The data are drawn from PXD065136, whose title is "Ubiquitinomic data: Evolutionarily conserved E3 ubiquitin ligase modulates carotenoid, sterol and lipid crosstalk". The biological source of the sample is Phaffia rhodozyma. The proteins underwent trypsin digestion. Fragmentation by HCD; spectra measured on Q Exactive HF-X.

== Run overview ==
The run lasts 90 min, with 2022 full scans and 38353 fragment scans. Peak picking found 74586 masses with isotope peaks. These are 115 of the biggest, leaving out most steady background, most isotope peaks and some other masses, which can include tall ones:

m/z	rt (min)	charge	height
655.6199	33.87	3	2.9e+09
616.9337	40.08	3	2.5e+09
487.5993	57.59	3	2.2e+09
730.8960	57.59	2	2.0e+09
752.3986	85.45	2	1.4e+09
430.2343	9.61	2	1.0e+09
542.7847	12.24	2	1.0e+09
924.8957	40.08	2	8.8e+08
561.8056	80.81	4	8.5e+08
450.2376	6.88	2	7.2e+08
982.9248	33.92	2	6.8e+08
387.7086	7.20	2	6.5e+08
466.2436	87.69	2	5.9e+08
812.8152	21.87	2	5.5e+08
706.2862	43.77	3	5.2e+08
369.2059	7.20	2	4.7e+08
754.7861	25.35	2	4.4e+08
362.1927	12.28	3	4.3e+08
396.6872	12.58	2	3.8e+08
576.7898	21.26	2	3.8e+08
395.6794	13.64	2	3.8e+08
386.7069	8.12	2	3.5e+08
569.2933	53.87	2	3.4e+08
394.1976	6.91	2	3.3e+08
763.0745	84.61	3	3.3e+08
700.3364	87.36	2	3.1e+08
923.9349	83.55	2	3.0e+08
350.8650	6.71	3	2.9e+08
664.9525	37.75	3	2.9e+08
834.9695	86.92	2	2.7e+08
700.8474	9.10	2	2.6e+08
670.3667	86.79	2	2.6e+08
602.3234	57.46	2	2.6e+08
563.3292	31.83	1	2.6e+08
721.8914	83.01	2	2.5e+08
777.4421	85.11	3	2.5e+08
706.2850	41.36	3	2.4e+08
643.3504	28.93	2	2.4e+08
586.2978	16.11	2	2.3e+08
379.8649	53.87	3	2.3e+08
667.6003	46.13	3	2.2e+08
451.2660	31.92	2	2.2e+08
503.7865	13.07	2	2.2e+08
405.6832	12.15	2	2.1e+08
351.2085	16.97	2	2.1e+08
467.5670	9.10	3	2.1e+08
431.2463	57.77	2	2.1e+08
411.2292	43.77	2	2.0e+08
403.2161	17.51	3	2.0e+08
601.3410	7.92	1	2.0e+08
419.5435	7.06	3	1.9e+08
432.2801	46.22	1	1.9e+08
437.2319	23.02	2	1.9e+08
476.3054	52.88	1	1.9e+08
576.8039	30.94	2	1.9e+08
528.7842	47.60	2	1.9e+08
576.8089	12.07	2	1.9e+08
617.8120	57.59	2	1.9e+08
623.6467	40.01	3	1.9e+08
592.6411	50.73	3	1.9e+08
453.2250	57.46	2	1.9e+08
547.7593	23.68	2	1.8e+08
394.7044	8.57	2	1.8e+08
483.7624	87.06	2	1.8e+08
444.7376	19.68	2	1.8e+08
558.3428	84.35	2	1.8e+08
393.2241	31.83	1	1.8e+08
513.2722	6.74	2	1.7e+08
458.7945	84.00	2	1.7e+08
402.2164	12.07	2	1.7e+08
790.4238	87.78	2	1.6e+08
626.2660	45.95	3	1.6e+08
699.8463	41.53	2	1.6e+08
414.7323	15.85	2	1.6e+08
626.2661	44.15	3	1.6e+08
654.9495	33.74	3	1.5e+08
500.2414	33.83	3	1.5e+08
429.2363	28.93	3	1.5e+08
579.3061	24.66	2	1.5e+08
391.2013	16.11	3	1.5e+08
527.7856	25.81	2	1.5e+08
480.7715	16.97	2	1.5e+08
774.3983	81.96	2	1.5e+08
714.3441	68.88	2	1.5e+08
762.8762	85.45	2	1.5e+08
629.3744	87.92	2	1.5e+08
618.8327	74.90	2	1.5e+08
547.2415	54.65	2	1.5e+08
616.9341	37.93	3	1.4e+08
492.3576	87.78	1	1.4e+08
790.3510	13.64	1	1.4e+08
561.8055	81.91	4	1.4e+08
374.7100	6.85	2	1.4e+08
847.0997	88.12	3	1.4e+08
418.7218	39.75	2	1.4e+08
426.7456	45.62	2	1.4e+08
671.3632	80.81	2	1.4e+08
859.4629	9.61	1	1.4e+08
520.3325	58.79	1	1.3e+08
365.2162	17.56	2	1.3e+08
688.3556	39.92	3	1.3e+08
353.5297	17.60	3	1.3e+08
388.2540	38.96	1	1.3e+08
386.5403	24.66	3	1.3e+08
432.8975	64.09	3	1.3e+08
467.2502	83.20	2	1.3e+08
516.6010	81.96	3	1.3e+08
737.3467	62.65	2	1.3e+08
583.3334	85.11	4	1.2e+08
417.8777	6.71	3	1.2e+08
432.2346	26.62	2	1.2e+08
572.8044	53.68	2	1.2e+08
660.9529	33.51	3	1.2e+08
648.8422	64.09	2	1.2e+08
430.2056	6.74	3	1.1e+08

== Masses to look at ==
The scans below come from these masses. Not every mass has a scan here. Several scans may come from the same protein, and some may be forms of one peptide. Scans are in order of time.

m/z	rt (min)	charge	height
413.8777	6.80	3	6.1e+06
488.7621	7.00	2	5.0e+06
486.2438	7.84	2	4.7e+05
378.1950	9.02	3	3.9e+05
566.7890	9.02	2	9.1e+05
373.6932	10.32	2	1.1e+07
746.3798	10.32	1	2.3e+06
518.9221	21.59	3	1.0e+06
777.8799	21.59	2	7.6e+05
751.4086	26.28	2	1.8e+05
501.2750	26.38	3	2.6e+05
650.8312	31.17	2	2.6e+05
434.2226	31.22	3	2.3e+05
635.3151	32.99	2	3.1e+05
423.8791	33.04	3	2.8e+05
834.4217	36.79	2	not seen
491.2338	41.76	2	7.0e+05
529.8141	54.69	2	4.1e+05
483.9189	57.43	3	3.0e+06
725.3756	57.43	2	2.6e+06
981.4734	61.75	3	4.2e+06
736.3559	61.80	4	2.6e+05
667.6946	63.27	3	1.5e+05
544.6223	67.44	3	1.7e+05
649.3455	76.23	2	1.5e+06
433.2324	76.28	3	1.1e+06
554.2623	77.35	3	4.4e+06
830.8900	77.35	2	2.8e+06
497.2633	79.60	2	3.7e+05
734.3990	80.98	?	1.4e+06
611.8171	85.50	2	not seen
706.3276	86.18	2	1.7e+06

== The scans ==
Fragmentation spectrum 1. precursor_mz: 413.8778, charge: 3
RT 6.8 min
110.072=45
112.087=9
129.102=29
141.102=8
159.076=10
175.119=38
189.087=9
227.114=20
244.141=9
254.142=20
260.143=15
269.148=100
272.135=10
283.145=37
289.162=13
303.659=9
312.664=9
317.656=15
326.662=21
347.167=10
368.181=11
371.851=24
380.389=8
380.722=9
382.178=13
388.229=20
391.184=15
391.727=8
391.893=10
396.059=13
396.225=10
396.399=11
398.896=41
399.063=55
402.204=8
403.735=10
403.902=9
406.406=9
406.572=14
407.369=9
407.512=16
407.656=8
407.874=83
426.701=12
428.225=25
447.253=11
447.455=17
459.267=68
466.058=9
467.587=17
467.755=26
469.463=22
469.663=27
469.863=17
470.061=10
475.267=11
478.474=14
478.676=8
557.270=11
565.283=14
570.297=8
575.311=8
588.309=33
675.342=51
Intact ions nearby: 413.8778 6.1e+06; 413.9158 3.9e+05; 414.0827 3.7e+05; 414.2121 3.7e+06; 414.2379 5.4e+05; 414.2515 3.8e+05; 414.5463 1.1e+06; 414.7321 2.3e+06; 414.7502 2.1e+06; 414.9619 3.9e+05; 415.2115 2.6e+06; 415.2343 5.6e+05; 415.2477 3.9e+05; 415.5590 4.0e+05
Best hit: SRPSHSEAVNR (99%)
From: Actin cytoskeleton-regulatory complex protein SLA1 (A0A0F7SSB7, Phaffia rhodozyma)
Annotation:
| m/z | ion |
|---|---|
| 175.119 | y(1) |
| 289.162 | y(2) |
| 388.229 | y(3) |
| 459.267 | y(4) |
| 588.309 | y(5) |
| 675.342 | y(6) |
| 244.141 | b(2) |
| 428.225 | b(4) |
| 565.283 | b(5) |
| 283.145 | b(5)++ |
| 326.662 | b(6)++ |
| 391.184 | b(7)++ |
| 426.701 | b(8)++ |
| 272.135 | y(2)-NH3 |
| 570.297 | y(5)-H2O |
| 227.114 | b(2)-NH3 |
| 317.656 | b(6)-H2O++ |
| 382.178 | b(7)-H2O++ |
| 407.874 | p-H2O+++ |
| 110.072 | imm H |
| 112.087 | imm R-NH3 |

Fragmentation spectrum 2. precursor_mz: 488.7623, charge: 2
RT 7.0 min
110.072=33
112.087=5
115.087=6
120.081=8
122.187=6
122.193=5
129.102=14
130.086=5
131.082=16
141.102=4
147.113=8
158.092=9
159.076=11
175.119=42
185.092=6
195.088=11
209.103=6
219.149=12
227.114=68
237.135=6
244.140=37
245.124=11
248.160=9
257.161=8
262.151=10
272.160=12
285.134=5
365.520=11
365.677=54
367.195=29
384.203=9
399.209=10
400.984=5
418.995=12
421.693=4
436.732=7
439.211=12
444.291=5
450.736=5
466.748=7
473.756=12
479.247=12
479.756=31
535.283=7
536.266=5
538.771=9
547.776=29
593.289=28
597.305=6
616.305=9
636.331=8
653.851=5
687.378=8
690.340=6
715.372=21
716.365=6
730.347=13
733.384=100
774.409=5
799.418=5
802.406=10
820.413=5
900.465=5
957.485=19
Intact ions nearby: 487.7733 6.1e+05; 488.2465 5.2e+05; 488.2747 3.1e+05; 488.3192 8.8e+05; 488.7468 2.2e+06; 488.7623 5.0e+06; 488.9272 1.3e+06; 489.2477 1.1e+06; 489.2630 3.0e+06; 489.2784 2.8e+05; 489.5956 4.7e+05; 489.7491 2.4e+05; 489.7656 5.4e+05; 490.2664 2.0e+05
Best hit: SRPTSSVSR (99%)
From: Actin cytoskeleton-regulatory complex protein SLA1 (A0A0F7SSB7, Phaffia rhodozyma)
Annotation:
| m/z | ion |
|---|---|
| 175.119 | y(1) |
| 262.151 | y(2) |
| 535.283 | y(5) |
| 636.331 | y(6) |
| 733.384 | y(7) |
| 367.195 | y(7)++ |
| 244.140 | b(2) |
| 616.305 | b(6) |
| 715.372 | b(7) |
| 802.406 | b(8) |
| 158.092 | y(1)-NH3 |
| 245.124 | y(2)-NH3 |
| 436.732 | y(8)-NH3++ |
| 227.114 | b(2)-NH3 |
| 687.378 | a(7) |
| 774.409 | a(8) |
| 479.756 | p-H2O++ |
| 112.087 | imm R-NH3 |

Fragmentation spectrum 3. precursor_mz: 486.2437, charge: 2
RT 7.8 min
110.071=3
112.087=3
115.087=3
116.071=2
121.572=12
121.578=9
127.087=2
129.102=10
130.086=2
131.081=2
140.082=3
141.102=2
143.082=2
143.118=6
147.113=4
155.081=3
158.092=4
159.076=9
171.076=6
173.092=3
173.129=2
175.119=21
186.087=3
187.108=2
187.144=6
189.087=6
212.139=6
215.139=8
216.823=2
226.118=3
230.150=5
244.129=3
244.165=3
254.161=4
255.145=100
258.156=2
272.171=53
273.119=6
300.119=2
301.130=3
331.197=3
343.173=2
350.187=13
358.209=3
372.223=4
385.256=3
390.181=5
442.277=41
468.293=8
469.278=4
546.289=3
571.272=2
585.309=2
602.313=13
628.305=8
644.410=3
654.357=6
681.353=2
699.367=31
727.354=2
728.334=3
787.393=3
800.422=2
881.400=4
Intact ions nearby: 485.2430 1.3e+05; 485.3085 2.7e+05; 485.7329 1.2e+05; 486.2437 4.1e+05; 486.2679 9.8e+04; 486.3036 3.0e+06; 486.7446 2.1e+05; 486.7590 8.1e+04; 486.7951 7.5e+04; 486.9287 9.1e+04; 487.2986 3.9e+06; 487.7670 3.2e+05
Best hit: TGNPPSSPSK (99%)
From: non-specific serine/threonine protein kinase (A0A0F7ST16, Phaffia rhodozyma)
Annotation:
| m/z | ion |
|---|---|
| 147.113 | y(1) |
| 331.197 | y(3) |
| 602.313 | y(6) |
| 699.367 | y(7) |
| 350.187 | y(7)++ |
| 159.076 | b(2) |
| 273.119 | b(3) |
| 129.102 | y(1)-H2O |
| 130.086 | y(1)-NH3 |
| 244.129 | y(5)-H2O++ |
| 681.353 | y(7)-H2O |
| 131.081 | a(2) |

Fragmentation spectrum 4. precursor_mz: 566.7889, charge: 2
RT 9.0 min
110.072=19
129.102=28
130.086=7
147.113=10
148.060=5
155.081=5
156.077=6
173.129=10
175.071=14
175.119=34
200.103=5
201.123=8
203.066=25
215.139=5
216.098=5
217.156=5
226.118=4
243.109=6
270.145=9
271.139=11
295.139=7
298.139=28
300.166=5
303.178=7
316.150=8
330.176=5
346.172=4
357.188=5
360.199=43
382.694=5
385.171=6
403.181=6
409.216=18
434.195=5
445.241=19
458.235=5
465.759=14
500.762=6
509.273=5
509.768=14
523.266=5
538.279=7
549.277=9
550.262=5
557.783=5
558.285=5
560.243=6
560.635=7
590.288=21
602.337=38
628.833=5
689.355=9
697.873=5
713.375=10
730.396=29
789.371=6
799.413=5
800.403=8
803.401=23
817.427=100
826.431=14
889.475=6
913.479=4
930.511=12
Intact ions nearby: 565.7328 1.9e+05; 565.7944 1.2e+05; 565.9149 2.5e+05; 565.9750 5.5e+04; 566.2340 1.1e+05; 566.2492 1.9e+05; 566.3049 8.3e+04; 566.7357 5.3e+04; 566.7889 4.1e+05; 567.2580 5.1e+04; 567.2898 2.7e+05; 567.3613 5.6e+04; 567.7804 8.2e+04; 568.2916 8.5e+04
Best hit: DSLSQK[+114.0429]GQR (99%)
From: Heterokaryon incompatibility Het-C (A0A0F7STF7, Phaffia rhodozyma)
Annotation:
| m/z | ion |
|---|---|
| 175.119 | y(1) |
| 303.178 | y(2) |
| 360.199 | y(3) |
| 602.337 | y(4) |
| 730.396 | y(5) |
| 817.427 | y(6) |
| 409.216 | y(6)++ |
| 930.511 | y(7) |
| 465.759 | y(7)++ |
| 509.273 | y(8)++ |
| 203.066 | b(2) |
| 316.150 | b(3) |
| 403.181 | b(4) |
| 713.375 | y(5)-NH3 |
| 357.188 | y(5)-NH3++ |
| 799.413 | y(6)-H2O |
| 800.403 | y(6)-NH3 |
| 913.479 | y(7)-NH3 |
| 500.762 | y(8)-NH3++ |
| 298.139 | b(3)-H2O |
| 385.171 | b(4)-H2O |
| 175.071 | a(2) |
| 557.783 | p-H2O++ |
| 173.129 | internal SL-CO |
| 201.123 | internal SL |
| 216.098 | internal SQ |
| 300.166 | internal K[+114.0429]G |
| 458.235 | internal SQK[+114.0429] |
| 558.285 | p-H2O++ 13C |

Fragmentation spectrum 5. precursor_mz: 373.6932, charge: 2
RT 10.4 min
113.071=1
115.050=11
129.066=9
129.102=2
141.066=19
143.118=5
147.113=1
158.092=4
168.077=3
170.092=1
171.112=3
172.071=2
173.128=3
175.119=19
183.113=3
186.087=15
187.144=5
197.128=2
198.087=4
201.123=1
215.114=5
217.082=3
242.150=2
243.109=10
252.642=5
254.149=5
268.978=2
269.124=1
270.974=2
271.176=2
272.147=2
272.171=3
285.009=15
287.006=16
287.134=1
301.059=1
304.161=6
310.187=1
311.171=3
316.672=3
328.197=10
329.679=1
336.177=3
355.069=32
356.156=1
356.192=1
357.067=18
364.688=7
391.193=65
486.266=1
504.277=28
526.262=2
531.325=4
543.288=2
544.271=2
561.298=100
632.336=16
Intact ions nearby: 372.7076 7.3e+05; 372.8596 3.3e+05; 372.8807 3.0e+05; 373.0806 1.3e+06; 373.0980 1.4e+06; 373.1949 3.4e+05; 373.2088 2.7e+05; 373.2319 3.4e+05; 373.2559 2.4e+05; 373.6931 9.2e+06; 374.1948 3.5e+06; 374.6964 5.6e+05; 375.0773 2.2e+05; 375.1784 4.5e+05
Best hit: GGAGLSER (99%)
From: Heterokaryon incompatibility Het-C (A0A0F7STF7, Phaffia rhodozyma)
Annotation:
| m/z | ion |
|---|---|
| 175.119 | y(1) |
| 304.161 | y(2) |
| 391.193 | y(3) |
| 504.277 | y(4) |
| 252.642 | y(4)++ |
| 561.298 | y(5) |
| 632.336 | y(6) |
| 316.672 | y(6)++ |
| 115.050 | b(2) |
| 186.087 | b(3) |
| 243.109 | b(4) |
| 356.192 | b(5) |
| 287.134 | y(2)-NH3 |
| 486.266 | y(4)-H2O |
| 543.288 | y(5)-H2O |
| 544.271 | y(5)-NH3 |
| 272.147 | y(5)-H2O++ |
| 336.177 | y(7)-H2O++ |
| 168.077 | b(3)-H2O |
| 158.092 | a(3) |
| 215.114 | a(4) |
| 328.197 | a(5) |
| 364.688 | p-H2O++ |
| 129.066 | internal GA |
| 143.118 | internal GL-CO |
| 171.112 | internal GL |
| 173.128 | internal LS-CO |
| 183.113 | internal LS-H2O |
| 201.123 | internal LS |
| 217.082 | internal SE |
| 242.150 | internal AGL |

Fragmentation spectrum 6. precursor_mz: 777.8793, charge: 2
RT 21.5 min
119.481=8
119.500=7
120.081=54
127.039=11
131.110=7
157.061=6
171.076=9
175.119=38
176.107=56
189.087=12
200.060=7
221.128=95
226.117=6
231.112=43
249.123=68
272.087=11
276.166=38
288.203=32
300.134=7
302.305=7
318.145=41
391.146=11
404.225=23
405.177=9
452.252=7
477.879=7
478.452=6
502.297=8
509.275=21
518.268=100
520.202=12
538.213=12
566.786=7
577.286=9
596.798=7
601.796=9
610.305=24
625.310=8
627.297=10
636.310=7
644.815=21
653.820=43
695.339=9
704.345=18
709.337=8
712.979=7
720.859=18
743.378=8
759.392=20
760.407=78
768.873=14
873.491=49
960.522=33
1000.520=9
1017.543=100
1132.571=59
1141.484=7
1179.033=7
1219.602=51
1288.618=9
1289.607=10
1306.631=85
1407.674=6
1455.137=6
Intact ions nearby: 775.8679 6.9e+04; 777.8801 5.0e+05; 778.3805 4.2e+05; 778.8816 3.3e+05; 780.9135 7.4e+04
Best hit: FTSSDGSLK[+114.0429]NQTR (99%)
From: Actin cytoskeleton-regulatory complex protein SLA1 (A0A0F7SSB7, Phaffia rhodozyma)
Annotation:
| m/z | ion |
|---|---|
| 175.119 | y(1) |
| 276.166 | y(2) |
| 404.225 | y(3) |
| 518.268 | y(4) |
| 760.407 | y(5) |
| 873.491 | y(6) |
| 960.522 | y(7) |
| 1017.543 | y(8) |
| 509.275 | y(8)++ |
| 1132.571 | y(9) |
| 566.786 | y(9)++ |
| 1219.602 | y(10) |
| 610.305 | y(10)++ |
| 1306.631 | y(11) |
| 653.820 | y(11)++ |
| 1407.674 | y(12) |
| 704.345 | y(12)++ |
| 249.123 | b(2) |
| 538.213 | b(5) |
| 743.378 | y(5)-NH3 |
| 1000.520 | y(8)-NH3 |
| 601.796 | y(10)-NH3++ |
| 1288.618 | y(11)-H2O |
| 1289.607 | y(11)-NH3 |
| 644.815 | y(11)-H2O++ |
| 695.339 | y(12)-H2O++ |
| 231.112 | b(2)-H2O |
| 318.145 | b(3)-H2O |
| 405.177 | b(4)-H2O |
| 520.202 | b(5)-H2O |
| 221.128 | a(2) |
| 768.873 | p-H2O++ |
| 171.076 | internal TS-H2O |
| 189.087 | internal TS |
| 391.146 | internal TSSD |
| 120.081 | imm F |

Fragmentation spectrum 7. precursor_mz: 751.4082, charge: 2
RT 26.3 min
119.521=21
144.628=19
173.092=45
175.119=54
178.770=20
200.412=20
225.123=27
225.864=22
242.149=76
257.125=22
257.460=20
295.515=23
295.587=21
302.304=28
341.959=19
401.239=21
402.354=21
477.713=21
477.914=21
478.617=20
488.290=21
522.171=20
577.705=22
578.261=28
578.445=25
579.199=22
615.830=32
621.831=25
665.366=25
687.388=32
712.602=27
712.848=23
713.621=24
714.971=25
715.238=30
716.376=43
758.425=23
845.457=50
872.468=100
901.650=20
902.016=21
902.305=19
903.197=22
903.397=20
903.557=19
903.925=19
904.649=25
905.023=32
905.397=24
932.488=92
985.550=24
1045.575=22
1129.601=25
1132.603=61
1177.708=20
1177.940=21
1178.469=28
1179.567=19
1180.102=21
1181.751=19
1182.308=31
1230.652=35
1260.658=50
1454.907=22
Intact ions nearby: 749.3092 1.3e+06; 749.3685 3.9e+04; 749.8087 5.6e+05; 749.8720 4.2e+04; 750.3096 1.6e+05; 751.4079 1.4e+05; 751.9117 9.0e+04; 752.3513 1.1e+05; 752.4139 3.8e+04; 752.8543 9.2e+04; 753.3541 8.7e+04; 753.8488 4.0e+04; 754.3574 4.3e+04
Best hit: TAVTGSIGVGGQGNKR (90%)
From: Cyclin-like protein (A0A0F7SKQ6, Phaffia rhodozyma)
Annotation:
| m/z | ion |
|---|---|
| 175.119 | y(1) |
| 716.376 | y(7) |
| 872.468 | y(9) |
| 985.550 | y(10) |
| 1129.601 | y(12) |
| 1230.652 | y(13) |
| 615.830 | y(13)++ |
| 665.366 | y(14)++ |
| 173.092 | b(2) |

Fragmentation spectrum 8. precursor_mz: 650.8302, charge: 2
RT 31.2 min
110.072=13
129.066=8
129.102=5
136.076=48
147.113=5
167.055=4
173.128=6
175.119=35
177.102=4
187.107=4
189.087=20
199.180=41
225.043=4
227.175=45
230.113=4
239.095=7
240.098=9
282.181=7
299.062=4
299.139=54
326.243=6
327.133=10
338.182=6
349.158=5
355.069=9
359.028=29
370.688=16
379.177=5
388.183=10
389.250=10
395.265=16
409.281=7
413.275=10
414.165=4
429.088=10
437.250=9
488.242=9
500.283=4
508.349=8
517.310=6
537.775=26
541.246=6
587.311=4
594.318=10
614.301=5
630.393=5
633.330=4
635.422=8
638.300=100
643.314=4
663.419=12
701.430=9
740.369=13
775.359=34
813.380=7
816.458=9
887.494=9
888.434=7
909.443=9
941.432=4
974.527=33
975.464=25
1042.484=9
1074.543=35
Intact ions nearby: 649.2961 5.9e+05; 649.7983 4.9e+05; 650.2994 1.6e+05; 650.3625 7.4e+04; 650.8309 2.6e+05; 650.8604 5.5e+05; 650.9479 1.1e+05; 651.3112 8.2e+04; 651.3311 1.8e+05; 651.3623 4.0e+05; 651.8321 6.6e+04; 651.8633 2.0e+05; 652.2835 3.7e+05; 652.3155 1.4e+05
Best hit: YYSADALQK[+114.0429]K (99%)
From: Translation machinery-associated protein 22 (A0A0F7SNQ5, Phaffia rhodozyma)
Annotation:
| m/z | ion |
|---|---|
| 147.113 | y(1) |
| 389.250 | y(2) |
| 517.310 | y(3) |
| 630.393 | y(4) |
| 701.430 | y(5) |
| 816.458 | y(6) |
| 887.494 | y(7) |
| 974.527 | y(8) |
| 327.133 | b(2) |
| 414.165 | b(3) |
| 129.102 | y(1)-H2O |
| 500.283 | y(3)-NH3 |
| 299.139 | a(2) |
| 136.076 | imm Y |
Looks chimeric with: IIVSLHPHNDR (2+, m/z 650.86): y(1) 175.119, b(2) 227.175, b(3) 326.243, b(4) 413.275, y(4) 541.246, y(5) 638.300, b(6) 663.419, y(6) 775.359, y(9) 1074.543

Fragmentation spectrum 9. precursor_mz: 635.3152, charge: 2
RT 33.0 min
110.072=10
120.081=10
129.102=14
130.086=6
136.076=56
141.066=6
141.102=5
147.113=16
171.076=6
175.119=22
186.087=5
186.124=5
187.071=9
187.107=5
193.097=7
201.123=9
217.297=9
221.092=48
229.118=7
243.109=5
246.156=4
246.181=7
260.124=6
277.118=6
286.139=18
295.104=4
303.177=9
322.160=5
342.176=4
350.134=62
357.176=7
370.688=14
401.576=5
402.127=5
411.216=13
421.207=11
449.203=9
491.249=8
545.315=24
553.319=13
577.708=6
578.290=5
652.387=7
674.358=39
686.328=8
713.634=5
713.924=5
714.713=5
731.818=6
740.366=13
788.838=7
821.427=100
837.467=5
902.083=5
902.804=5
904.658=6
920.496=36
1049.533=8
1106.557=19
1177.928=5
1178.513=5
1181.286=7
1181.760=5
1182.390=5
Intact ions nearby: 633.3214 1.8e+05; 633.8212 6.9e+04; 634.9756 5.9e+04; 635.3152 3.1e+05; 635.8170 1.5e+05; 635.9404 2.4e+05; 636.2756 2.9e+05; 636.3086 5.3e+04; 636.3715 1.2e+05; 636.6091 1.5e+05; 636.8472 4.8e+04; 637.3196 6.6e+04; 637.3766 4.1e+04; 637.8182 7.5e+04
Best hit: YGEVFEK[+114.0429]QR (99%)
From: non-specific serine/threonine protein kinase (A0A0F7ST16, Phaffia rhodozyma)
Annotation:
| m/z | ion |
|---|---|
| 175.119 | y(1) |
| 303.177 | y(2) |
| 545.315 | y(3) |
| 674.358 | y(4) |
| 821.427 | y(5) |
| 411.216 | y(5)++ |
| 920.496 | y(6) |
| 1049.533 | y(7) |
| 1106.557 | y(8) |
| 221.092 | b(2) |
| 350.134 | b(3) |
| 449.203 | b(4) |
| 193.097 | a(2) |
| 421.207 | a(4) |
| 187.071 | internal GE |
| 201.123 | internal EV-CO |
| 229.118 | internal EV |
| 277.118 | internal FE |
| 286.139 | internal GEV |
| 120.081 | imm F |
| 136.076 | imm Y |

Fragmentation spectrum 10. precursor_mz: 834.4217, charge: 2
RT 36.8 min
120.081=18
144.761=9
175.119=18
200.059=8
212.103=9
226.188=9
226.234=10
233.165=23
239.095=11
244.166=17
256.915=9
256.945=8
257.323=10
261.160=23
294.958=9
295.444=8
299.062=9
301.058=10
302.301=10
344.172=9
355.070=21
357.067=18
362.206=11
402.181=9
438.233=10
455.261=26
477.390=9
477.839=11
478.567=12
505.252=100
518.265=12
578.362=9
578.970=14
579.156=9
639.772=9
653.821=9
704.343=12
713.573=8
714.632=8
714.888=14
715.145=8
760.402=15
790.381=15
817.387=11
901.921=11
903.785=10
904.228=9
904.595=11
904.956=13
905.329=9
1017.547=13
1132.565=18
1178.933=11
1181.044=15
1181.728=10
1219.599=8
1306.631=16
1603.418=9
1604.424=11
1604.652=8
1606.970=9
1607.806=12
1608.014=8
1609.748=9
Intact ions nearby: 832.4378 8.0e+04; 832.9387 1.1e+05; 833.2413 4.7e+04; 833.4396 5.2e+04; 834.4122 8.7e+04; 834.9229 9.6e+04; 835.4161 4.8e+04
Compared with scan 6, the neutral mass is about 113.08 Da heavier. Shared peaks include scan 6's y(4), y(5), y(8), y(9), y(10), y(11), y(11)++ and y(12)++. Shifted by that mass: that scan's b(2) to 362.206 (b(3) here).
Best hit: LFTSSDGSLK[+114.0429]NQTR (99%)
From: Actin cytoskeleton-regulatory complex protein SLA1 (A0A0F7SSB7, Phaffia rhodozyma)
Annotation:
| m/z | ion |
|---|---|
| 175.119 | y(1) |
| 518.265 | y(4) |
| 760.402 | y(5) |
| 1017.547 | y(8) |
| 1132.565 | y(9) |
| 1219.599 | y(10) |
| 1306.631 | y(11) |
| 653.821 | y(11)++ |
| 704.343 | y(12)++ |
| 261.160 | b(2) |
| 362.206 | b(3) |
| 233.165 | a(2) |
| 120.081 | imm F |

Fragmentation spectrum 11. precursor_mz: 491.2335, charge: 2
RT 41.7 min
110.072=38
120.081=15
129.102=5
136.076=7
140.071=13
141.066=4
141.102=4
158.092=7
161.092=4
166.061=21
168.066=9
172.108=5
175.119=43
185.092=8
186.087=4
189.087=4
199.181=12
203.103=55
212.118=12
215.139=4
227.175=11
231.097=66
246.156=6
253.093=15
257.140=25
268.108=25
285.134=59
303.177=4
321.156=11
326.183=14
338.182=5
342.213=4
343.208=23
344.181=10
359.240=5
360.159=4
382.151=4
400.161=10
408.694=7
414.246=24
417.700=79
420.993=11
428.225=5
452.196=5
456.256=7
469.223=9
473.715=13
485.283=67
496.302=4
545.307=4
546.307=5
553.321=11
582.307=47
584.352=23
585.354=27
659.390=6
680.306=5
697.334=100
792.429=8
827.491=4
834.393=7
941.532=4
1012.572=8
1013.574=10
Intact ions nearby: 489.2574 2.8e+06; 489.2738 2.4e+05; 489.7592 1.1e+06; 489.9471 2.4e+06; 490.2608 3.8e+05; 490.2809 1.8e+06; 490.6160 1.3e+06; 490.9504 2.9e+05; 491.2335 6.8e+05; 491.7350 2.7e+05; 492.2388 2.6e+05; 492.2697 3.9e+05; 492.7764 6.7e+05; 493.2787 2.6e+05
Best hit: FHDLMYR (99%)
From: Extracellular metalloproteinase (A0A0F7SER1, Phaffia rhodozyma)
Annotation:
| m/z | ion |
|---|---|
| 175.119 | y(1) |
| 338.182 | y(2) |
| 469.223 | y(3) |
| 582.307 | y(4) |
| 697.334 | y(5) |
| 834.393 | y(6) |
| 417.700 | y(6)++ |
| 285.134 | b(2) |
| 400.161 | b(3) |
| 158.092 | y(1)-NH3 |
| 321.156 | y(2)-NH3 |
| 452.196 | y(3)-NH3 |
| 680.306 | y(5)-NH3 |
| 408.694 | y(6)-H2O++ |
| 382.151 | b(3)-H2O |
| 257.140 | a(2) |
| 253.093 | internal HD |
| 360.159 | internal DLM |
| 110.072 | imm H |
| 120.081 | imm F |
| 136.076 | imm Y |

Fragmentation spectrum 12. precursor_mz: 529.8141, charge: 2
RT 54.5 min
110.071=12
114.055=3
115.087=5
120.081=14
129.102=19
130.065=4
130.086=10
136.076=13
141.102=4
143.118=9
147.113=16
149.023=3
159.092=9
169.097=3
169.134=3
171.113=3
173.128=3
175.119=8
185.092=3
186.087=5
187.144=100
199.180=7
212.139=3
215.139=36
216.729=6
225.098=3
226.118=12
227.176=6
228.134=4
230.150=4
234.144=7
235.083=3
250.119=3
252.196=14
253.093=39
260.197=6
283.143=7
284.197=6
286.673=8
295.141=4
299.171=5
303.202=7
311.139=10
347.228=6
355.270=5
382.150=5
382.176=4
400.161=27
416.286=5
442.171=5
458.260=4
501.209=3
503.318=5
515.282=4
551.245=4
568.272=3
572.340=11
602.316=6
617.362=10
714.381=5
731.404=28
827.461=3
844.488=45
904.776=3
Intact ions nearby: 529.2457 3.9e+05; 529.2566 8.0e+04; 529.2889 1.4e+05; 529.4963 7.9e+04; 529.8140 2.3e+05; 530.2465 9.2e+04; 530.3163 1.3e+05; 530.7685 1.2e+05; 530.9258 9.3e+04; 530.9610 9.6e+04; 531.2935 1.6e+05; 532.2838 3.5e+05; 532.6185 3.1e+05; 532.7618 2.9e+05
Best hit: TLLNNSGVLK (99%)
From: non-specific serine/threonine protein kinase (A0A0F7ST16, Phaffia rhodozyma)
Annotation:
| m/z | ion |
|---|---|
| 147.113 | y(1) |
| 260.197 | y(2) |
| 416.286 | y(4) |
| 503.318 | y(5) |
| 617.362 | y(6) |
| 731.404 | y(7) |
| 844.488 | y(8) |
| 215.139 | b(2) |
| 129.102 | y(1)-H2O |
| 130.086 | y(1)-NH3 |
| 714.381 | y(7)-NH3 |
| 827.461 | y(8)-NH3 |
| 187.144 | a(2) |
| 199.180 | internal LL-CO |
| 227.176 | internal LL |
| 228.134 | internal LN |

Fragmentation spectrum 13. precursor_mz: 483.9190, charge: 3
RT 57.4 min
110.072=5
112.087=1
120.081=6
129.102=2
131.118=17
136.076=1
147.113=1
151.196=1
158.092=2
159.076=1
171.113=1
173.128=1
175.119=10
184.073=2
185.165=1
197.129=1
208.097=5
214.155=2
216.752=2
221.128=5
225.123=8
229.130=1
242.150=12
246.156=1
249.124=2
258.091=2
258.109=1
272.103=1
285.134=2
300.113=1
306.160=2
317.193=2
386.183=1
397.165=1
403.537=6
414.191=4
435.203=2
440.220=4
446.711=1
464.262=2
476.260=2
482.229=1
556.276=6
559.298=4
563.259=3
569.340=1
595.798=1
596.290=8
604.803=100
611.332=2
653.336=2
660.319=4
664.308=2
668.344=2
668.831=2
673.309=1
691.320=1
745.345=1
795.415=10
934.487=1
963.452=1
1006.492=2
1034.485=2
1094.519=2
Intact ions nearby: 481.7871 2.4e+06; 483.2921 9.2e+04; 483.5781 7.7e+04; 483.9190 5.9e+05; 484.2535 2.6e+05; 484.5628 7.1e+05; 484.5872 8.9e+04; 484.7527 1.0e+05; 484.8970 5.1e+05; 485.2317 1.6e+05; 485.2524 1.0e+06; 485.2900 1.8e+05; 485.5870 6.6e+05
Best hit: LQPC[+57.0215]RPSFFAAR (99%)
From: Extracellular metalloproteinase (A0A0F7SER1, Phaffia rhodozyma)
Annotation:
| m/z | ion |
|---|---|
| 175.119 | y(1) |
| 246.156 | y(2) |
| 317.193 | y(3) |
| 464.262 | y(4) |
| 611.332 | y(5) |
| 795.415 | y(7) |
| 476.260 | y(8)++ |
| 556.276 | y(9)++ |
| 604.803 | y(10)++ |
| 403.537 | y(10)+++ |
| 668.831 | y(11)++ |
| 242.150 | b(2) |
| 158.092 | y(1)-NH3 |
| 229.130 | y(2)-NH3 |
| 934.487 | y(8)-NH3 |
| 1094.519 | y(9)-NH3 |
| 595.798 | y(10)-H2O++ |
| 596.290 | y(10)-NH3++ |
| 660.319 | y(11)-NH3++ |
| 225.123 | b(2)-NH3 |
| 214.155 | a(2) |
| 258.091 | internal PC[+57.0215] |
| 414.191 | internal PC[+57.0215]R |
| 745.345 | internal PC[+57.0215]RPSF |
| 112.087 | imm R-NH3 |
| 120.081 | imm F |

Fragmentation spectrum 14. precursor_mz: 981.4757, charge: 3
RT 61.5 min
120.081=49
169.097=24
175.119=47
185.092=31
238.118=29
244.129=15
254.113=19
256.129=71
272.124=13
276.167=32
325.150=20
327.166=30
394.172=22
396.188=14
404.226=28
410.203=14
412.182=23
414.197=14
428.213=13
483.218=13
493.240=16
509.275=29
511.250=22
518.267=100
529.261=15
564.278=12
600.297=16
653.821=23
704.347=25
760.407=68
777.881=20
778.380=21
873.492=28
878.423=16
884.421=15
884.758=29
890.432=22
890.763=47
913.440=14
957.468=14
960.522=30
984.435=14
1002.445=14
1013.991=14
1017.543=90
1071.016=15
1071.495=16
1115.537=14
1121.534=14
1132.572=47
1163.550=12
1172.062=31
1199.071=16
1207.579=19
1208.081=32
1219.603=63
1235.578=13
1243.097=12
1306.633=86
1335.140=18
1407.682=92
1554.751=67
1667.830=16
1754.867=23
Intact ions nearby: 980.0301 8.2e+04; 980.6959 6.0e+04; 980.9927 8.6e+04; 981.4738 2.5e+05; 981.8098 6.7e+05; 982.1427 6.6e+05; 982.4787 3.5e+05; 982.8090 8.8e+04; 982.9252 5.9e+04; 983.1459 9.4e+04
Compared with scan 10, this peptide measures about 1274.58 Da heavier. Recurring here: that scan's y(4), y(5), y(8), y(9), y(10), y(11), y(11)++ and y(12)++.
Best hit: VSSPSAATTNNSASLFTSSDGSLK[+114.0429]NQTR (99%)
From: Actin cytoskeleton-regulatory complex protein SLA1 (A0A0F7SSB7, Phaffia rhodozyma)
Annotation:
| m/z | ion |
|---|---|
| 175.119 | y(1) |
| 276.167 | y(2) |
| 404.226 | y(3) |
| 518.267 | y(4) |
| 760.407 | y(5) |
| 873.492 | y(6) |
| 960.522 | y(7) |
| 1017.543 | y(8) |
| 509.275 | y(8)++ |
| 1132.572 | y(9) |
| 1219.603 | y(10) |
| 1306.633 | y(11) |
| 653.821 | y(11)++ |
| 1407.682 | y(12) |
| 704.347 | y(12)++ |
| 1554.751 | y(13) |
| 777.881 | y(13)++ |
| 1667.830 | y(14) |
| 1754.867 | y(15) |
| 1013.991 | y(18)++ |
| 1071.016 | y(19)++ |
| 1121.534 | y(20)++ |
| 1172.062 | y(21)++ |
| 1207.579 | y(22)++ |
| 1243.097 | y(23)++ |
| 1335.140 | y(25)++ |
| 890.432 | y(25)+++ |
| 529.261 | b(6) |
| 600.297 | b(7) |
| 1115.537 | y(9)-NH3 |
| 1163.550 | y(21)-NH3++ |
| 1199.071 | y(22)-NH3++ |
| 169.097 | b(2)-H2O |
| 256.129 | b(3)-H2O |
| 511.250 | b(6)-H2O |
| 185.092 | internal SP |
| 244.129 | internal AAT |
| 254.113 | internal SSP-H2O |
| 272.124 | internal SSP |
| 327.166 | internal PSAA |
| 428.213 | internal PSAAT |
| 120.081 | imm F |
| 778.380 | y(13)++ 13C |
| 890.763 | y(25)+++ 13C |
| 1208.081 | y(22)++ 13C |

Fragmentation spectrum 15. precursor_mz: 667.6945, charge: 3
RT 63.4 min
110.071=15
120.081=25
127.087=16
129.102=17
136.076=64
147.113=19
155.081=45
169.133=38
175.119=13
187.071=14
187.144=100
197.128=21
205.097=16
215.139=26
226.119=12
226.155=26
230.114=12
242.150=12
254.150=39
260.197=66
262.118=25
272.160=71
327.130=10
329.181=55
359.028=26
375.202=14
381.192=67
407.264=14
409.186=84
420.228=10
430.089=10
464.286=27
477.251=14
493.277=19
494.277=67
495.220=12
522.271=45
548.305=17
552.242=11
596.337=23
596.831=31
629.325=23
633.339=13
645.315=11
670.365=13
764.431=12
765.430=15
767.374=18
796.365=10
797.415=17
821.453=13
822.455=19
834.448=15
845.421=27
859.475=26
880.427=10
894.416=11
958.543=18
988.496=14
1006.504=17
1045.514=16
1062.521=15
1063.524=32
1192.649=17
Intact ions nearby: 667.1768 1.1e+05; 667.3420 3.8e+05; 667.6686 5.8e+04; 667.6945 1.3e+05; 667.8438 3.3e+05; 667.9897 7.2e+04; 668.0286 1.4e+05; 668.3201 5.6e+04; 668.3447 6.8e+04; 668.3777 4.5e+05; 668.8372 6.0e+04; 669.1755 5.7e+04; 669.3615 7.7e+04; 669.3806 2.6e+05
Best hit: LGYTQVFPHVGANTK[+114.0429]VR (90%)
From: Heterokaryon incompatibility Het-C (A0A0F7STF7, Phaffia rhodozyma)
Annotation:
| m/z | ion |
|---|---|
| 175.119 | y(1) |
| 859.475 | y(7) |
| 958.543 | y(8) |
| 548.305 | y(9)++ |
| 1192.649 | y(10) |
| 596.831 | y(10)++ |
| 670.365 | y(11)++ |
| 834.448 | y(14)++ |
| 522.271 | b(9)++ |
| 110.071 | imm H |
| 120.081 | imm F |
| 136.076 | imm Y |

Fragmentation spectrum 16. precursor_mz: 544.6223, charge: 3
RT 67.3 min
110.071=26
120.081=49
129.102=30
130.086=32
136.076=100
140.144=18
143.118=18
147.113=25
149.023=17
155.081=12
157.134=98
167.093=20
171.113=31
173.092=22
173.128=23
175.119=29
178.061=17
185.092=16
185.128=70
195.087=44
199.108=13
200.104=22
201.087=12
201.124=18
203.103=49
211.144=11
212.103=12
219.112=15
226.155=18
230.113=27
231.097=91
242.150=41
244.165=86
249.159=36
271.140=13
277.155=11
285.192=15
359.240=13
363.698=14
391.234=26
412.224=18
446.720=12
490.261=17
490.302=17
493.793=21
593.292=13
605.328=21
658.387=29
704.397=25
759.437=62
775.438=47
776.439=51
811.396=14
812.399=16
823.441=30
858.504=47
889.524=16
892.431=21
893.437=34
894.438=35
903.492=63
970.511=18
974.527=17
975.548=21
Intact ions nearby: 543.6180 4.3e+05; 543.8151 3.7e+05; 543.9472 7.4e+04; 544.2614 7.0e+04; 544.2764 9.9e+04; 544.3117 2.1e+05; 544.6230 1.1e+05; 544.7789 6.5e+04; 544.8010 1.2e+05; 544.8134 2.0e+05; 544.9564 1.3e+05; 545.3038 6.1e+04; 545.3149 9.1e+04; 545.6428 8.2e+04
Compared with scan 15, this peptide measures about 369.22 Da lighter. Shifted by that mass, divided by the ion's charge: that scan's y(7) to 490.261 (y(5) here), y(9)++ to 363.698 (y(7)++ here), y(10) to 823.441 (y(8) here), y(10)++ to 412.224 (y(8)++ here).
Best hit: LGYTQVFPHVGANTK (90%)
From: Heterokaryon incompatibility Het-C (A0A0F7STF7, Phaffia rhodozyma)
Annotation:
| m/z | ion |
|---|---|
| 147.113 | y(1) |
| 490.261 | y(5) |
| 363.698 | y(7)++ |
| 823.441 | y(8) |
| 412.224 | y(8)++ |
| 970.511 | y(9) |
| 171.113 | b(2) |
| 129.102 | y(1)-H2O |
| 130.086 | y(1)-NH3 |
| 173.092 | y(3)-NH3++ |
| 143.118 | a(2) |
| 110.071 | imm H |
| 120.081 | imm F |
| 136.076 | imm Y |
Looks chimeric with: LAGAAVDVFPK (2+, m/z 544.31): b(2) 185.128, b(3) 242.150, y(2) 244.165, y(3) 391.234, y(4) 490.302, y(5) 605.328, y(6) 704.397, y(7) 775.438, y(9) 903.492, y(10) 974.527

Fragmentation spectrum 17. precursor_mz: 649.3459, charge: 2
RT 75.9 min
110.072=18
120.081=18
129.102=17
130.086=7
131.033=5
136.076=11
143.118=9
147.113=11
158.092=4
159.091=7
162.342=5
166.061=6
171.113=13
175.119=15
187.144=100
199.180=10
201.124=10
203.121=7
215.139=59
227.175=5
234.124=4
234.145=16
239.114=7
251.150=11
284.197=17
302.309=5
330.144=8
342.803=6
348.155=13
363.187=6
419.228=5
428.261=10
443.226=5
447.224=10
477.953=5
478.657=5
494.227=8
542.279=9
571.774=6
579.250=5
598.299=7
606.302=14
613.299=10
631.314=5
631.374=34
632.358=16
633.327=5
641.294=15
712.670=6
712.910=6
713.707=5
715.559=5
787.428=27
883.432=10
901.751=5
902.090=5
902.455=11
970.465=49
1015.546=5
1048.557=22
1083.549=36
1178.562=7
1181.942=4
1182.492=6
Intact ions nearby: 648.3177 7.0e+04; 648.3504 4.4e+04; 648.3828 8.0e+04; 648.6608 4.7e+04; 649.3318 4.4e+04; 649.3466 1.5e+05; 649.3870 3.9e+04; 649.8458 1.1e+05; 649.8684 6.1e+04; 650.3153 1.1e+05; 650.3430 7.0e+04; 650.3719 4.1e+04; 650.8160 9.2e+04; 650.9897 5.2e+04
Best hit: TLISK[+114.0429]FMESK (99%)
From: Heterokaryon incompatibility Het-C (A0A0F7STF7, Phaffia rhodozyma)
Annotation:
| m/z | ion |
|---|---|
| 147.113 | y(1) |
| 234.145 | y(2) |
| 363.187 | y(3) |
| 494.227 | y(4) |
| 641.294 | y(5) |
| 883.432 | y(6) |
| 970.465 | y(7) |
| 1083.549 | y(8) |
| 542.279 | y(8)++ |
| 215.139 | b(2) |
| 129.102 | y(1)-H2O |
| 130.086 | y(1)-NH3 |
| 787.428 | b(6)-NH3 |
| 187.144 | a(2) |
| 199.180 | internal LI-CO |
| 201.124 | internal IS |
| 227.175 | internal LI |
| 120.081 | imm F |

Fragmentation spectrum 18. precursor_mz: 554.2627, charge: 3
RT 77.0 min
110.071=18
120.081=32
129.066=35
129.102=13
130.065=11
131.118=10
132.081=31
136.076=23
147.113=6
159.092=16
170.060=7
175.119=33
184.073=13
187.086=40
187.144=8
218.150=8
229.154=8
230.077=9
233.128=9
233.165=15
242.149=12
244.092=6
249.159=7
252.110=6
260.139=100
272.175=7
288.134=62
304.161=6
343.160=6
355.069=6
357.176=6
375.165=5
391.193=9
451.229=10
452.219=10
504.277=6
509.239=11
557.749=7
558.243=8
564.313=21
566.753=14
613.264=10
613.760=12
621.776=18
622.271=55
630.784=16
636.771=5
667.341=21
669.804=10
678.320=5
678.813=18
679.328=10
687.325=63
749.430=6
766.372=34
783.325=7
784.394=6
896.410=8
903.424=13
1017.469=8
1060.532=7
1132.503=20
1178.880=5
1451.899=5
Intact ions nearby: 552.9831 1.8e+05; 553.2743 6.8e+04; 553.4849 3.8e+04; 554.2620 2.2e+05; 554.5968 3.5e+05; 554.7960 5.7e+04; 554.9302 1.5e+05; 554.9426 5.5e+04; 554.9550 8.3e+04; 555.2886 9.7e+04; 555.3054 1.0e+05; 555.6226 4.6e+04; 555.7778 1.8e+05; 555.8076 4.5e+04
Best hit: TWLQDNHSDLFER (99%)
From: Translation machinery-associated protein 22 (A0A0F7SNQ5, Phaffia rhodozyma)
Annotation:
| m/z | ion |
|---|---|
| 175.119 | y(1) |
| 304.161 | y(2) |
| 451.229 | y(3) |
| 564.313 | y(4) |
| 766.372 | y(6) |
| 903.424 | y(7) |
| 452.219 | y(7)++ |
| 1017.469 | y(8) |
| 509.239 | y(8)++ |
| 1132.503 | y(9) |
| 566.753 | y(9)++ |
| 630.784 | y(10)++ |
| 687.325 | y(11)++ |
| 288.134 | b(2) |
| 557.749 | y(9)-H2O++ |
| 558.243 | y(9)-NH3++ |
| 621.776 | y(10)-H2O++ |
| 622.271 | y(10)-NH3++ |
| 678.320 | y(11)-H2O++ |
| 678.813 | y(11)-NH3++ |
| 260.139 | a(2) |
| 230.077 | internal DN |
| 242.149 | internal LQ |
| 244.092 | internal QD |
| 252.110 | internal NH |
| 357.176 | internal LQD |
| 110.071 | imm H |
| 120.081 | imm F |
| 159.092 | imm W |

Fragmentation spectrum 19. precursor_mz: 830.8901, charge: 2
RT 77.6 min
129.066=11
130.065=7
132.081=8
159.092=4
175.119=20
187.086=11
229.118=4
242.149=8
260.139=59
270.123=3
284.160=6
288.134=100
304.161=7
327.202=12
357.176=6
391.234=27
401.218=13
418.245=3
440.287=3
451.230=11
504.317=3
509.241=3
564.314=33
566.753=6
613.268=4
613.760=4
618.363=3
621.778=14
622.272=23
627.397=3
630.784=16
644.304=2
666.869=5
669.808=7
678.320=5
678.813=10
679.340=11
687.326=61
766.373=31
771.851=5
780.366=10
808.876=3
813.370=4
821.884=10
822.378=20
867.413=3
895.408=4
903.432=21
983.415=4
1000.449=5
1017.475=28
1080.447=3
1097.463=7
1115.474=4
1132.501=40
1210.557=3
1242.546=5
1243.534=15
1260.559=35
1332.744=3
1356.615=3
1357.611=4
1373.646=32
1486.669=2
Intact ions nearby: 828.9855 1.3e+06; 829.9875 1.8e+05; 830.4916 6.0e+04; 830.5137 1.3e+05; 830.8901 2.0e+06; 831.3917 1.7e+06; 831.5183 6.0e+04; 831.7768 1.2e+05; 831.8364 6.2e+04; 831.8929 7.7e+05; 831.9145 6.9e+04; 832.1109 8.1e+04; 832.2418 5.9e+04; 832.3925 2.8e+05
The same neutral mass as scan 18, in a different charge state. Shared peaks include scan 18's y(6), y(7), y(8), y(8)++, y(9), y(9)++, y(10)++ and y(11)++.
Best hit: TWLQDNHSDLFER (99%)
From: Translation machinery-associated protein 22 (A0A0F7SNQ5, Phaffia rhodozyma)
Annotation:
| m/z | ion |
|---|---|
| 175.119 | y(1) |
| 304.161 | y(2) |
| 451.230 | y(3) |
| 564.314 | y(4) |
| 679.340 | y(5) |
| 766.373 | y(6) |
| 903.432 | y(7) |
| 1017.475 | y(8) |
| 509.241 | y(8)++ |
| 1132.501 | y(9) |
| 566.753 | y(9)++ |
| 1260.559 | y(10) |
| 630.784 | y(10)++ |
| 1373.646 | y(11) |
| 687.326 | y(11)++ |
| 780.366 | y(12)++ |
| 288.134 | b(2) |
| 401.218 | b(3) |
| 644.304 | b(5) |
| 895.408 | b(7) |
| 1097.463 | b(9) |
| 1210.557 | b(10) |
| 1357.611 | b(11) |
| 1486.669 | b(12) |
| 1000.449 | y(8)-NH3 |
| 1115.474 | y(9)-NH3 |
| 1242.546 | y(10)-H2O |
| 1243.534 | y(10)-NH3 |
| 621.778 | y(10)-H2O++ |
| 622.272 | y(10)-NH3++ |
| 1356.615 | y(11)-NH3 |
| 678.320 | y(11)-H2O++ |
| 678.813 | y(11)-NH3++ |
| 771.851 | y(12)-NH3++ |
| 270.123 | b(2)-H2O |
| 1080.447 | b(9)-NH3 |
| 260.139 | a(2) |
| 867.413 | a(7) |
| 821.884 | p-H2O++ |
| 822.378 | p-NH3++ |
| 229.118 | internal DL |
| 242.149 | internal LQ |
| 357.176 | internal LQD |
| 159.092 | imm W |

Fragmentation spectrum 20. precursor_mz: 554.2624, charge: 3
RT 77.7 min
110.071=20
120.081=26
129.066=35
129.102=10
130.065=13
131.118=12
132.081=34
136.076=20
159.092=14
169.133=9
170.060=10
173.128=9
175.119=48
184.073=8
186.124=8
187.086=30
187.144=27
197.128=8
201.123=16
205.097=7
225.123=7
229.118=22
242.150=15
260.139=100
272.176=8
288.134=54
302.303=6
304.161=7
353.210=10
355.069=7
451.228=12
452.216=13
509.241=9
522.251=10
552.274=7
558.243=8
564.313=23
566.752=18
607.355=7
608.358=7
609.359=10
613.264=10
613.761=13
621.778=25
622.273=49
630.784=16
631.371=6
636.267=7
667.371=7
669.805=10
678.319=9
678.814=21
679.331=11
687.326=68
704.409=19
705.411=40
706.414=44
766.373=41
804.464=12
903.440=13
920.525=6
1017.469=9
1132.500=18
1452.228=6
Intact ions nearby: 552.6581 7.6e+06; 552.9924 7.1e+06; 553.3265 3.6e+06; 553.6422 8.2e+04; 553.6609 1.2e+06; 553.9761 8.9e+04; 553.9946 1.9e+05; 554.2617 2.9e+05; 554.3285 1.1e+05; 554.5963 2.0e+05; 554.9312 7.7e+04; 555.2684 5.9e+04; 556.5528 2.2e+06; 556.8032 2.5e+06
The same neutral mass as scan 19, at another charge and at about the same time. Shared peaks include scan 19's y(4), y(6), y(8), y(8)++, y(9), y(9)++, y(10)++ and y(11)++.
Best hit: TWLQDNHSDLFER (99%)
From: Translation machinery-associated protein 22 (A0A0F7SNQ5, Phaffia rhodozyma)
Annotation:
| m/z | ion |
|---|---|
| 175.119 | y(1) |
| 304.161 | y(2) |
| 451.228 | y(3) |
| 564.313 | y(4) |
| 766.373 | y(6) |
| 452.216 | y(7)++ |
| 1017.469 | y(8) |
| 509.241 | y(8)++ |
| 1132.500 | y(9) |
| 566.752 | y(9)++ |
| 630.784 | y(10)++ |
| 687.326 | y(11)++ |
| 288.134 | b(2) |
| 558.243 | y(9)-NH3++ |
| 621.778 | y(10)-H2O++ |
| 622.273 | y(10)-NH3++ |
| 678.319 | y(11)-H2O++ |
| 678.814 | y(11)-NH3++ |
| 260.139 | a(2) |
| 201.123 | internal DL-CO |
| 229.118 | internal DL |
| 242.150 | internal LQ |
| 110.071 | imm H |
| 120.081 | imm F |
| 159.092 | imm W |

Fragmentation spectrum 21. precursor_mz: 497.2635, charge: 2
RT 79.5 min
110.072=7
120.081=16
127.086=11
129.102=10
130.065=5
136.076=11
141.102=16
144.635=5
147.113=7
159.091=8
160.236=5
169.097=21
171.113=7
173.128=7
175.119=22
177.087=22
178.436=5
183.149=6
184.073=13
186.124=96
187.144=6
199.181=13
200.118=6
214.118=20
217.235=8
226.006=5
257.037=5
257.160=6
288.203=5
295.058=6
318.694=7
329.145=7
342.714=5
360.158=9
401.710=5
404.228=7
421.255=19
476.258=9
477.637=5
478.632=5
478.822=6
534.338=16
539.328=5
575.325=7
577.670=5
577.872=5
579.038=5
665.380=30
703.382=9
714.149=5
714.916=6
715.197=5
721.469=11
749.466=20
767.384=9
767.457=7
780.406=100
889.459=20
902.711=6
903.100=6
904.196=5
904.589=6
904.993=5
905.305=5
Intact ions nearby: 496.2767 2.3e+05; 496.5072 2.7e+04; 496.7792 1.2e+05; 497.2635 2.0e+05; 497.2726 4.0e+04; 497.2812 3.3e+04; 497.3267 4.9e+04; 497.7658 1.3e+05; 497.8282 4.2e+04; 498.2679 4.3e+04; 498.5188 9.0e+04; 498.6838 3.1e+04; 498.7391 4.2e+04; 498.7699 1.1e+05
Best hit: NVDMLFVR (99%)
From: LSM complex subunit LSM3 (LSM3, A0A0F7SG35, Phaffia rhodozyma)
Annotation:
| m/z | ion |
|---|---|
| 175.119 | y(1) |
| 421.255 | y(3) |
| 534.338 | y(4) |
| 665.380 | y(5) |
| 780.406 | y(6) |
| 214.118 | b(2) |
| 329.145 | b(3) |
| 257.160 | y(2)-NH3 |
| 404.228 | y(3)-NH3 |
| 186.124 | a(2) |
| 360.158 | internal DML |
| 120.081 | imm F |

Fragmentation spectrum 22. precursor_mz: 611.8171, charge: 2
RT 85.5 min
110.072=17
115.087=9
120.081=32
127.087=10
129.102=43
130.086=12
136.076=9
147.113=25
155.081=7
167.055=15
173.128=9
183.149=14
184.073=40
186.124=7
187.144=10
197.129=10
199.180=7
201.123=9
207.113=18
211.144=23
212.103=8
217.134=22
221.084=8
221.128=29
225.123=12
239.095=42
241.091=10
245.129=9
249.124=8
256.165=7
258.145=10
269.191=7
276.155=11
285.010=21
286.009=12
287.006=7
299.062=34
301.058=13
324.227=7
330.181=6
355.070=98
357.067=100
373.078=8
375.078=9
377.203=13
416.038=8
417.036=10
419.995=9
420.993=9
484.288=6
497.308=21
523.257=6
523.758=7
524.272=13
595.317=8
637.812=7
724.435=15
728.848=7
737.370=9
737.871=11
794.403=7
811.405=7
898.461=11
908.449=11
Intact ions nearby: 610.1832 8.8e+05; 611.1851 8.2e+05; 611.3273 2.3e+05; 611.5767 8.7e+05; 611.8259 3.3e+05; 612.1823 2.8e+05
Best hit: not identified

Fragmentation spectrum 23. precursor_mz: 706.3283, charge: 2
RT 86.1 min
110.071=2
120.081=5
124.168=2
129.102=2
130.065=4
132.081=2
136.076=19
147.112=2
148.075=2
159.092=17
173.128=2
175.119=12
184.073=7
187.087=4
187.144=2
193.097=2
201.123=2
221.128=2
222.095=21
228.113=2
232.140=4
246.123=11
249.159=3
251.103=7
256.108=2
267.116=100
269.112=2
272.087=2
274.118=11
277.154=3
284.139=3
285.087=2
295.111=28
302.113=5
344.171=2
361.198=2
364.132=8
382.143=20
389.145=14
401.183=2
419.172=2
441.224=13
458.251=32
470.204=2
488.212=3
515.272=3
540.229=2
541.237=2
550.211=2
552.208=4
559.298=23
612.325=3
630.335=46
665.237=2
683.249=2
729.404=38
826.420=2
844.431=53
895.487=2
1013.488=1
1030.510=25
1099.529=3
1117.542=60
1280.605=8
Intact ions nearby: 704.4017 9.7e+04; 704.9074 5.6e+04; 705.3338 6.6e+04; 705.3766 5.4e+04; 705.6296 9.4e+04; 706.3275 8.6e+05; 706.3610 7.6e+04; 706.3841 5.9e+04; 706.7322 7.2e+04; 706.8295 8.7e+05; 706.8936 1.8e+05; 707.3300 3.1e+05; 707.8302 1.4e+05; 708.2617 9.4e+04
Best hit: MYSWDVATPWR (99%)
From: Extracellular metalloproteinase (A0A0F7SER1, Phaffia rhodozyma)
Annotation:
| m/z | ion |
|---|---|
| 175.119 | y(1) |
| 361.198 | y(2) |
| 458.251 | y(3) |
| 559.298 | y(4) |
| 630.335 | y(5) |
| 729.404 | y(6) |
| 844.431 | y(7) |
| 1030.510 | y(8) |
| 1117.542 | y(9) |
| 1280.605 | y(10) |
| 295.111 | b(2) |
| 382.143 | b(3) |
| 683.249 | b(5) |
| 344.171 | y(2)-NH3 |
| 441.224 | y(3)-NH3 |
| 612.325 | y(5)-H2O |
| 826.420 | y(7)-H2O |
| 1013.488 | y(8)-NH3 |
| 1099.529 | y(9)-H2O |
| 364.132 | b(3)-H2O |
| 550.211 | b(4)-H2O |
| 665.237 | b(5)-H2O |
| 267.116 | a(2) |
| 246.123 | internal SW-CO |
| 251.103 | internal YS |
| 256.108 | internal SW-H2O |
| 274.118 | internal SW |
| 284.139 | internal PW |
| 302.113 | internal WD |
| 389.145 | internal SWD |
| 401.183 | internal WDV |
| 488.212 | internal SWDV |
| 552.208 | internal YSWD |
| 136.076 | imm Y |
| 159.092 | imm W |

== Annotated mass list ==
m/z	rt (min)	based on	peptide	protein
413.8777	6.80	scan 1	SRPSHSEAVNR	Actin cytoskeleton-regulatory complex protein SLA1 (A0A0F7SSB7)
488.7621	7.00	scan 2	SRPTSSVSR	Actin cytoskeleton-regulatory complex protein SLA1 (A0A0F7SSB7)
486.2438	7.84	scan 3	TGNPPSSPSK	non-specific serine/threonine protein kinase (A0A0F7ST16)
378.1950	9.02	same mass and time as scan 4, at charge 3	DSLSQK[+114.0429]GQR	Heterokaryon incompatibility Het-C (A0A0F7STF7)
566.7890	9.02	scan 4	DSLSQK[+114.0429]GQR	Heterokaryon incompatibility Het-C (A0A0F7STF7)
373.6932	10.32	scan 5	GGAGLSER	Heterokaryon incompatibility Het-C (A0A0F7STF7)
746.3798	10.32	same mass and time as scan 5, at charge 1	GGAGLSER	Heterokaryon incompatibility Het-C (A0A0F7STF7)
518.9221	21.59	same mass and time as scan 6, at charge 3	FTSSDGSLK[+114.0429]NQTR	Actin cytoskeleton-regulatory complex protein SLA1 (A0A0F7SSB7)
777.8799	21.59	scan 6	FTSSDGSLK[+114.0429]NQTR	Actin cytoskeleton-regulatory complex protein SLA1 (A0A0F7SSB7)
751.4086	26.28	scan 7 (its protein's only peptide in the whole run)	TAVTGSIGVGGQGNKR	Cyclin-like protein (A0A0F7SKQ6) (rests on one peptide)
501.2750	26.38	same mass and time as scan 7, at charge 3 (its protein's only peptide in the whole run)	TAVTGSIGVGGQGNKR	Cyclin-like protein (A0A0F7SKQ6) (rests on one peptide)
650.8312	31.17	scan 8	YYSADALQK[+114.0429]K	Translation machinery-associated protein 22 (A0A0F7SNQ5)
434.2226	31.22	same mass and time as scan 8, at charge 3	YYSADALQK[+114.0429]K	Translation machinery-associated protein 22 (A0A0F7SNQ5)
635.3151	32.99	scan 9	YGEVFEK[+114.0429]QR	non-specific serine/threonine protein kinase (A0A0F7ST16)
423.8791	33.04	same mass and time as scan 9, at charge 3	YGEVFEK[+114.0429]QR	non-specific serine/threonine protein kinase (A0A0F7ST16)
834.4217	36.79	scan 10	LFTSSDGSLK[+114.0429]NQTR	Actin cytoskeleton-regulatory complex protein SLA1 (A0A0F7SSB7)
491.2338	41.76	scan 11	FHDLMYR	Extracellular metalloproteinase (A0A0F7SER1)
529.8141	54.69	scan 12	TLLNNSGVLK	non-specific serine/threonine protein kinase (A0A0F7ST16)
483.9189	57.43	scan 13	LQPC[+57.0215]RPSFFAAR	Extracellular metalloproteinase (A0A0F7SER1)
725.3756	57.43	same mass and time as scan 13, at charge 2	LQPC[+57.0215]RPSFFAAR	Extracellular metalloproteinase (A0A0F7SER1)
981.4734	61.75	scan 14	VSSPSAATTNNSASLFTSSDGSLK[+114.0429]NQTR	Actin cytoskeleton-regulatory complex protein SLA1 (A0A0F7SSB7)
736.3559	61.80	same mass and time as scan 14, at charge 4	VSSPSAATTNNSASLFTSSDGSLK[+114.0429]NQTR	Actin cytoskeleton-regulatory complex protein SLA1 (A0A0F7SSB7)
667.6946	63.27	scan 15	LGYTQVFPHVGANTK[+114.0429]VR	Heterokaryon incompatibility Het-C (A0A0F7STF7)
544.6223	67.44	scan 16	LGYTQVFPHVGANTK	Heterokaryon incompatibility Het-C (A0A0F7STF7)
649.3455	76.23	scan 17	TLISK[+114.0429]FMESK	Heterokaryon incompatibility Het-C (A0A0F7STF7)
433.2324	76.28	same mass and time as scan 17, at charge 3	TLISK[+114.0429]FMESK	Heterokaryon incompatibility Het-C (A0A0F7STF7)
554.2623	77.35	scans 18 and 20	TWLQDNHSDLFER	Translation machinery-associated protein 22 (A0A0F7SNQ5)
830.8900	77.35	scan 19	TWLQDNHSDLFER	Translation machinery-associated protein 22 (A0A0F7SNQ5)
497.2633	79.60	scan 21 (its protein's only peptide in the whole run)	NVDMLFVR	LSM3 (rests on one peptide)
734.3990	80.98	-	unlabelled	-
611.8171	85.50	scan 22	unlabelled	-
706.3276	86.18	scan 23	MYSWDVATPWR	Extracellular metalloproteinase (A0A0F7SER1)

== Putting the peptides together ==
- Scans 1, 2, 6, 10 and 14: 5 peptides of Actin cytoskeleton-regulatory complex protein SLA1 (A0A0F7SSB7, Phaffia rhodozyma). These scans cover residues 464-474, 581-589 and 709-736 of its 1162 residues.
- Scans 3, 9 and 12: 3 peptides of non-specific serine/threonine protein kinase (A0A0F7ST16, Phaffia rhodozyma). These scans cover residues 28-37, 341-350 and 594-602 of its 650 residues.
- Scans 4, 5, 15, 16 and 17: 5 peptides of Heterokaryon incompatibility Het-C (A0A0F7STF7, Phaffia rhodozyma). These scans cover residues 240-256, 317-326, 350-358 and 361-368 of its 995 residues.
- Scans 8, 18, 19 and 20: 2 peptides of Translation machinery-associated protein 22 (A0A0F7SNQ5, Phaffia rhodozyma). These scans cover residues 42-64 of its 206 residues.
- Scans 11, 13 and 23: 3 peptides of Extracellular metalloproteinase (A0A0F7SER1, Phaffia rhodozyma). These scans cover residues 531-537, 590-600 and 783-794 of its 857 residues.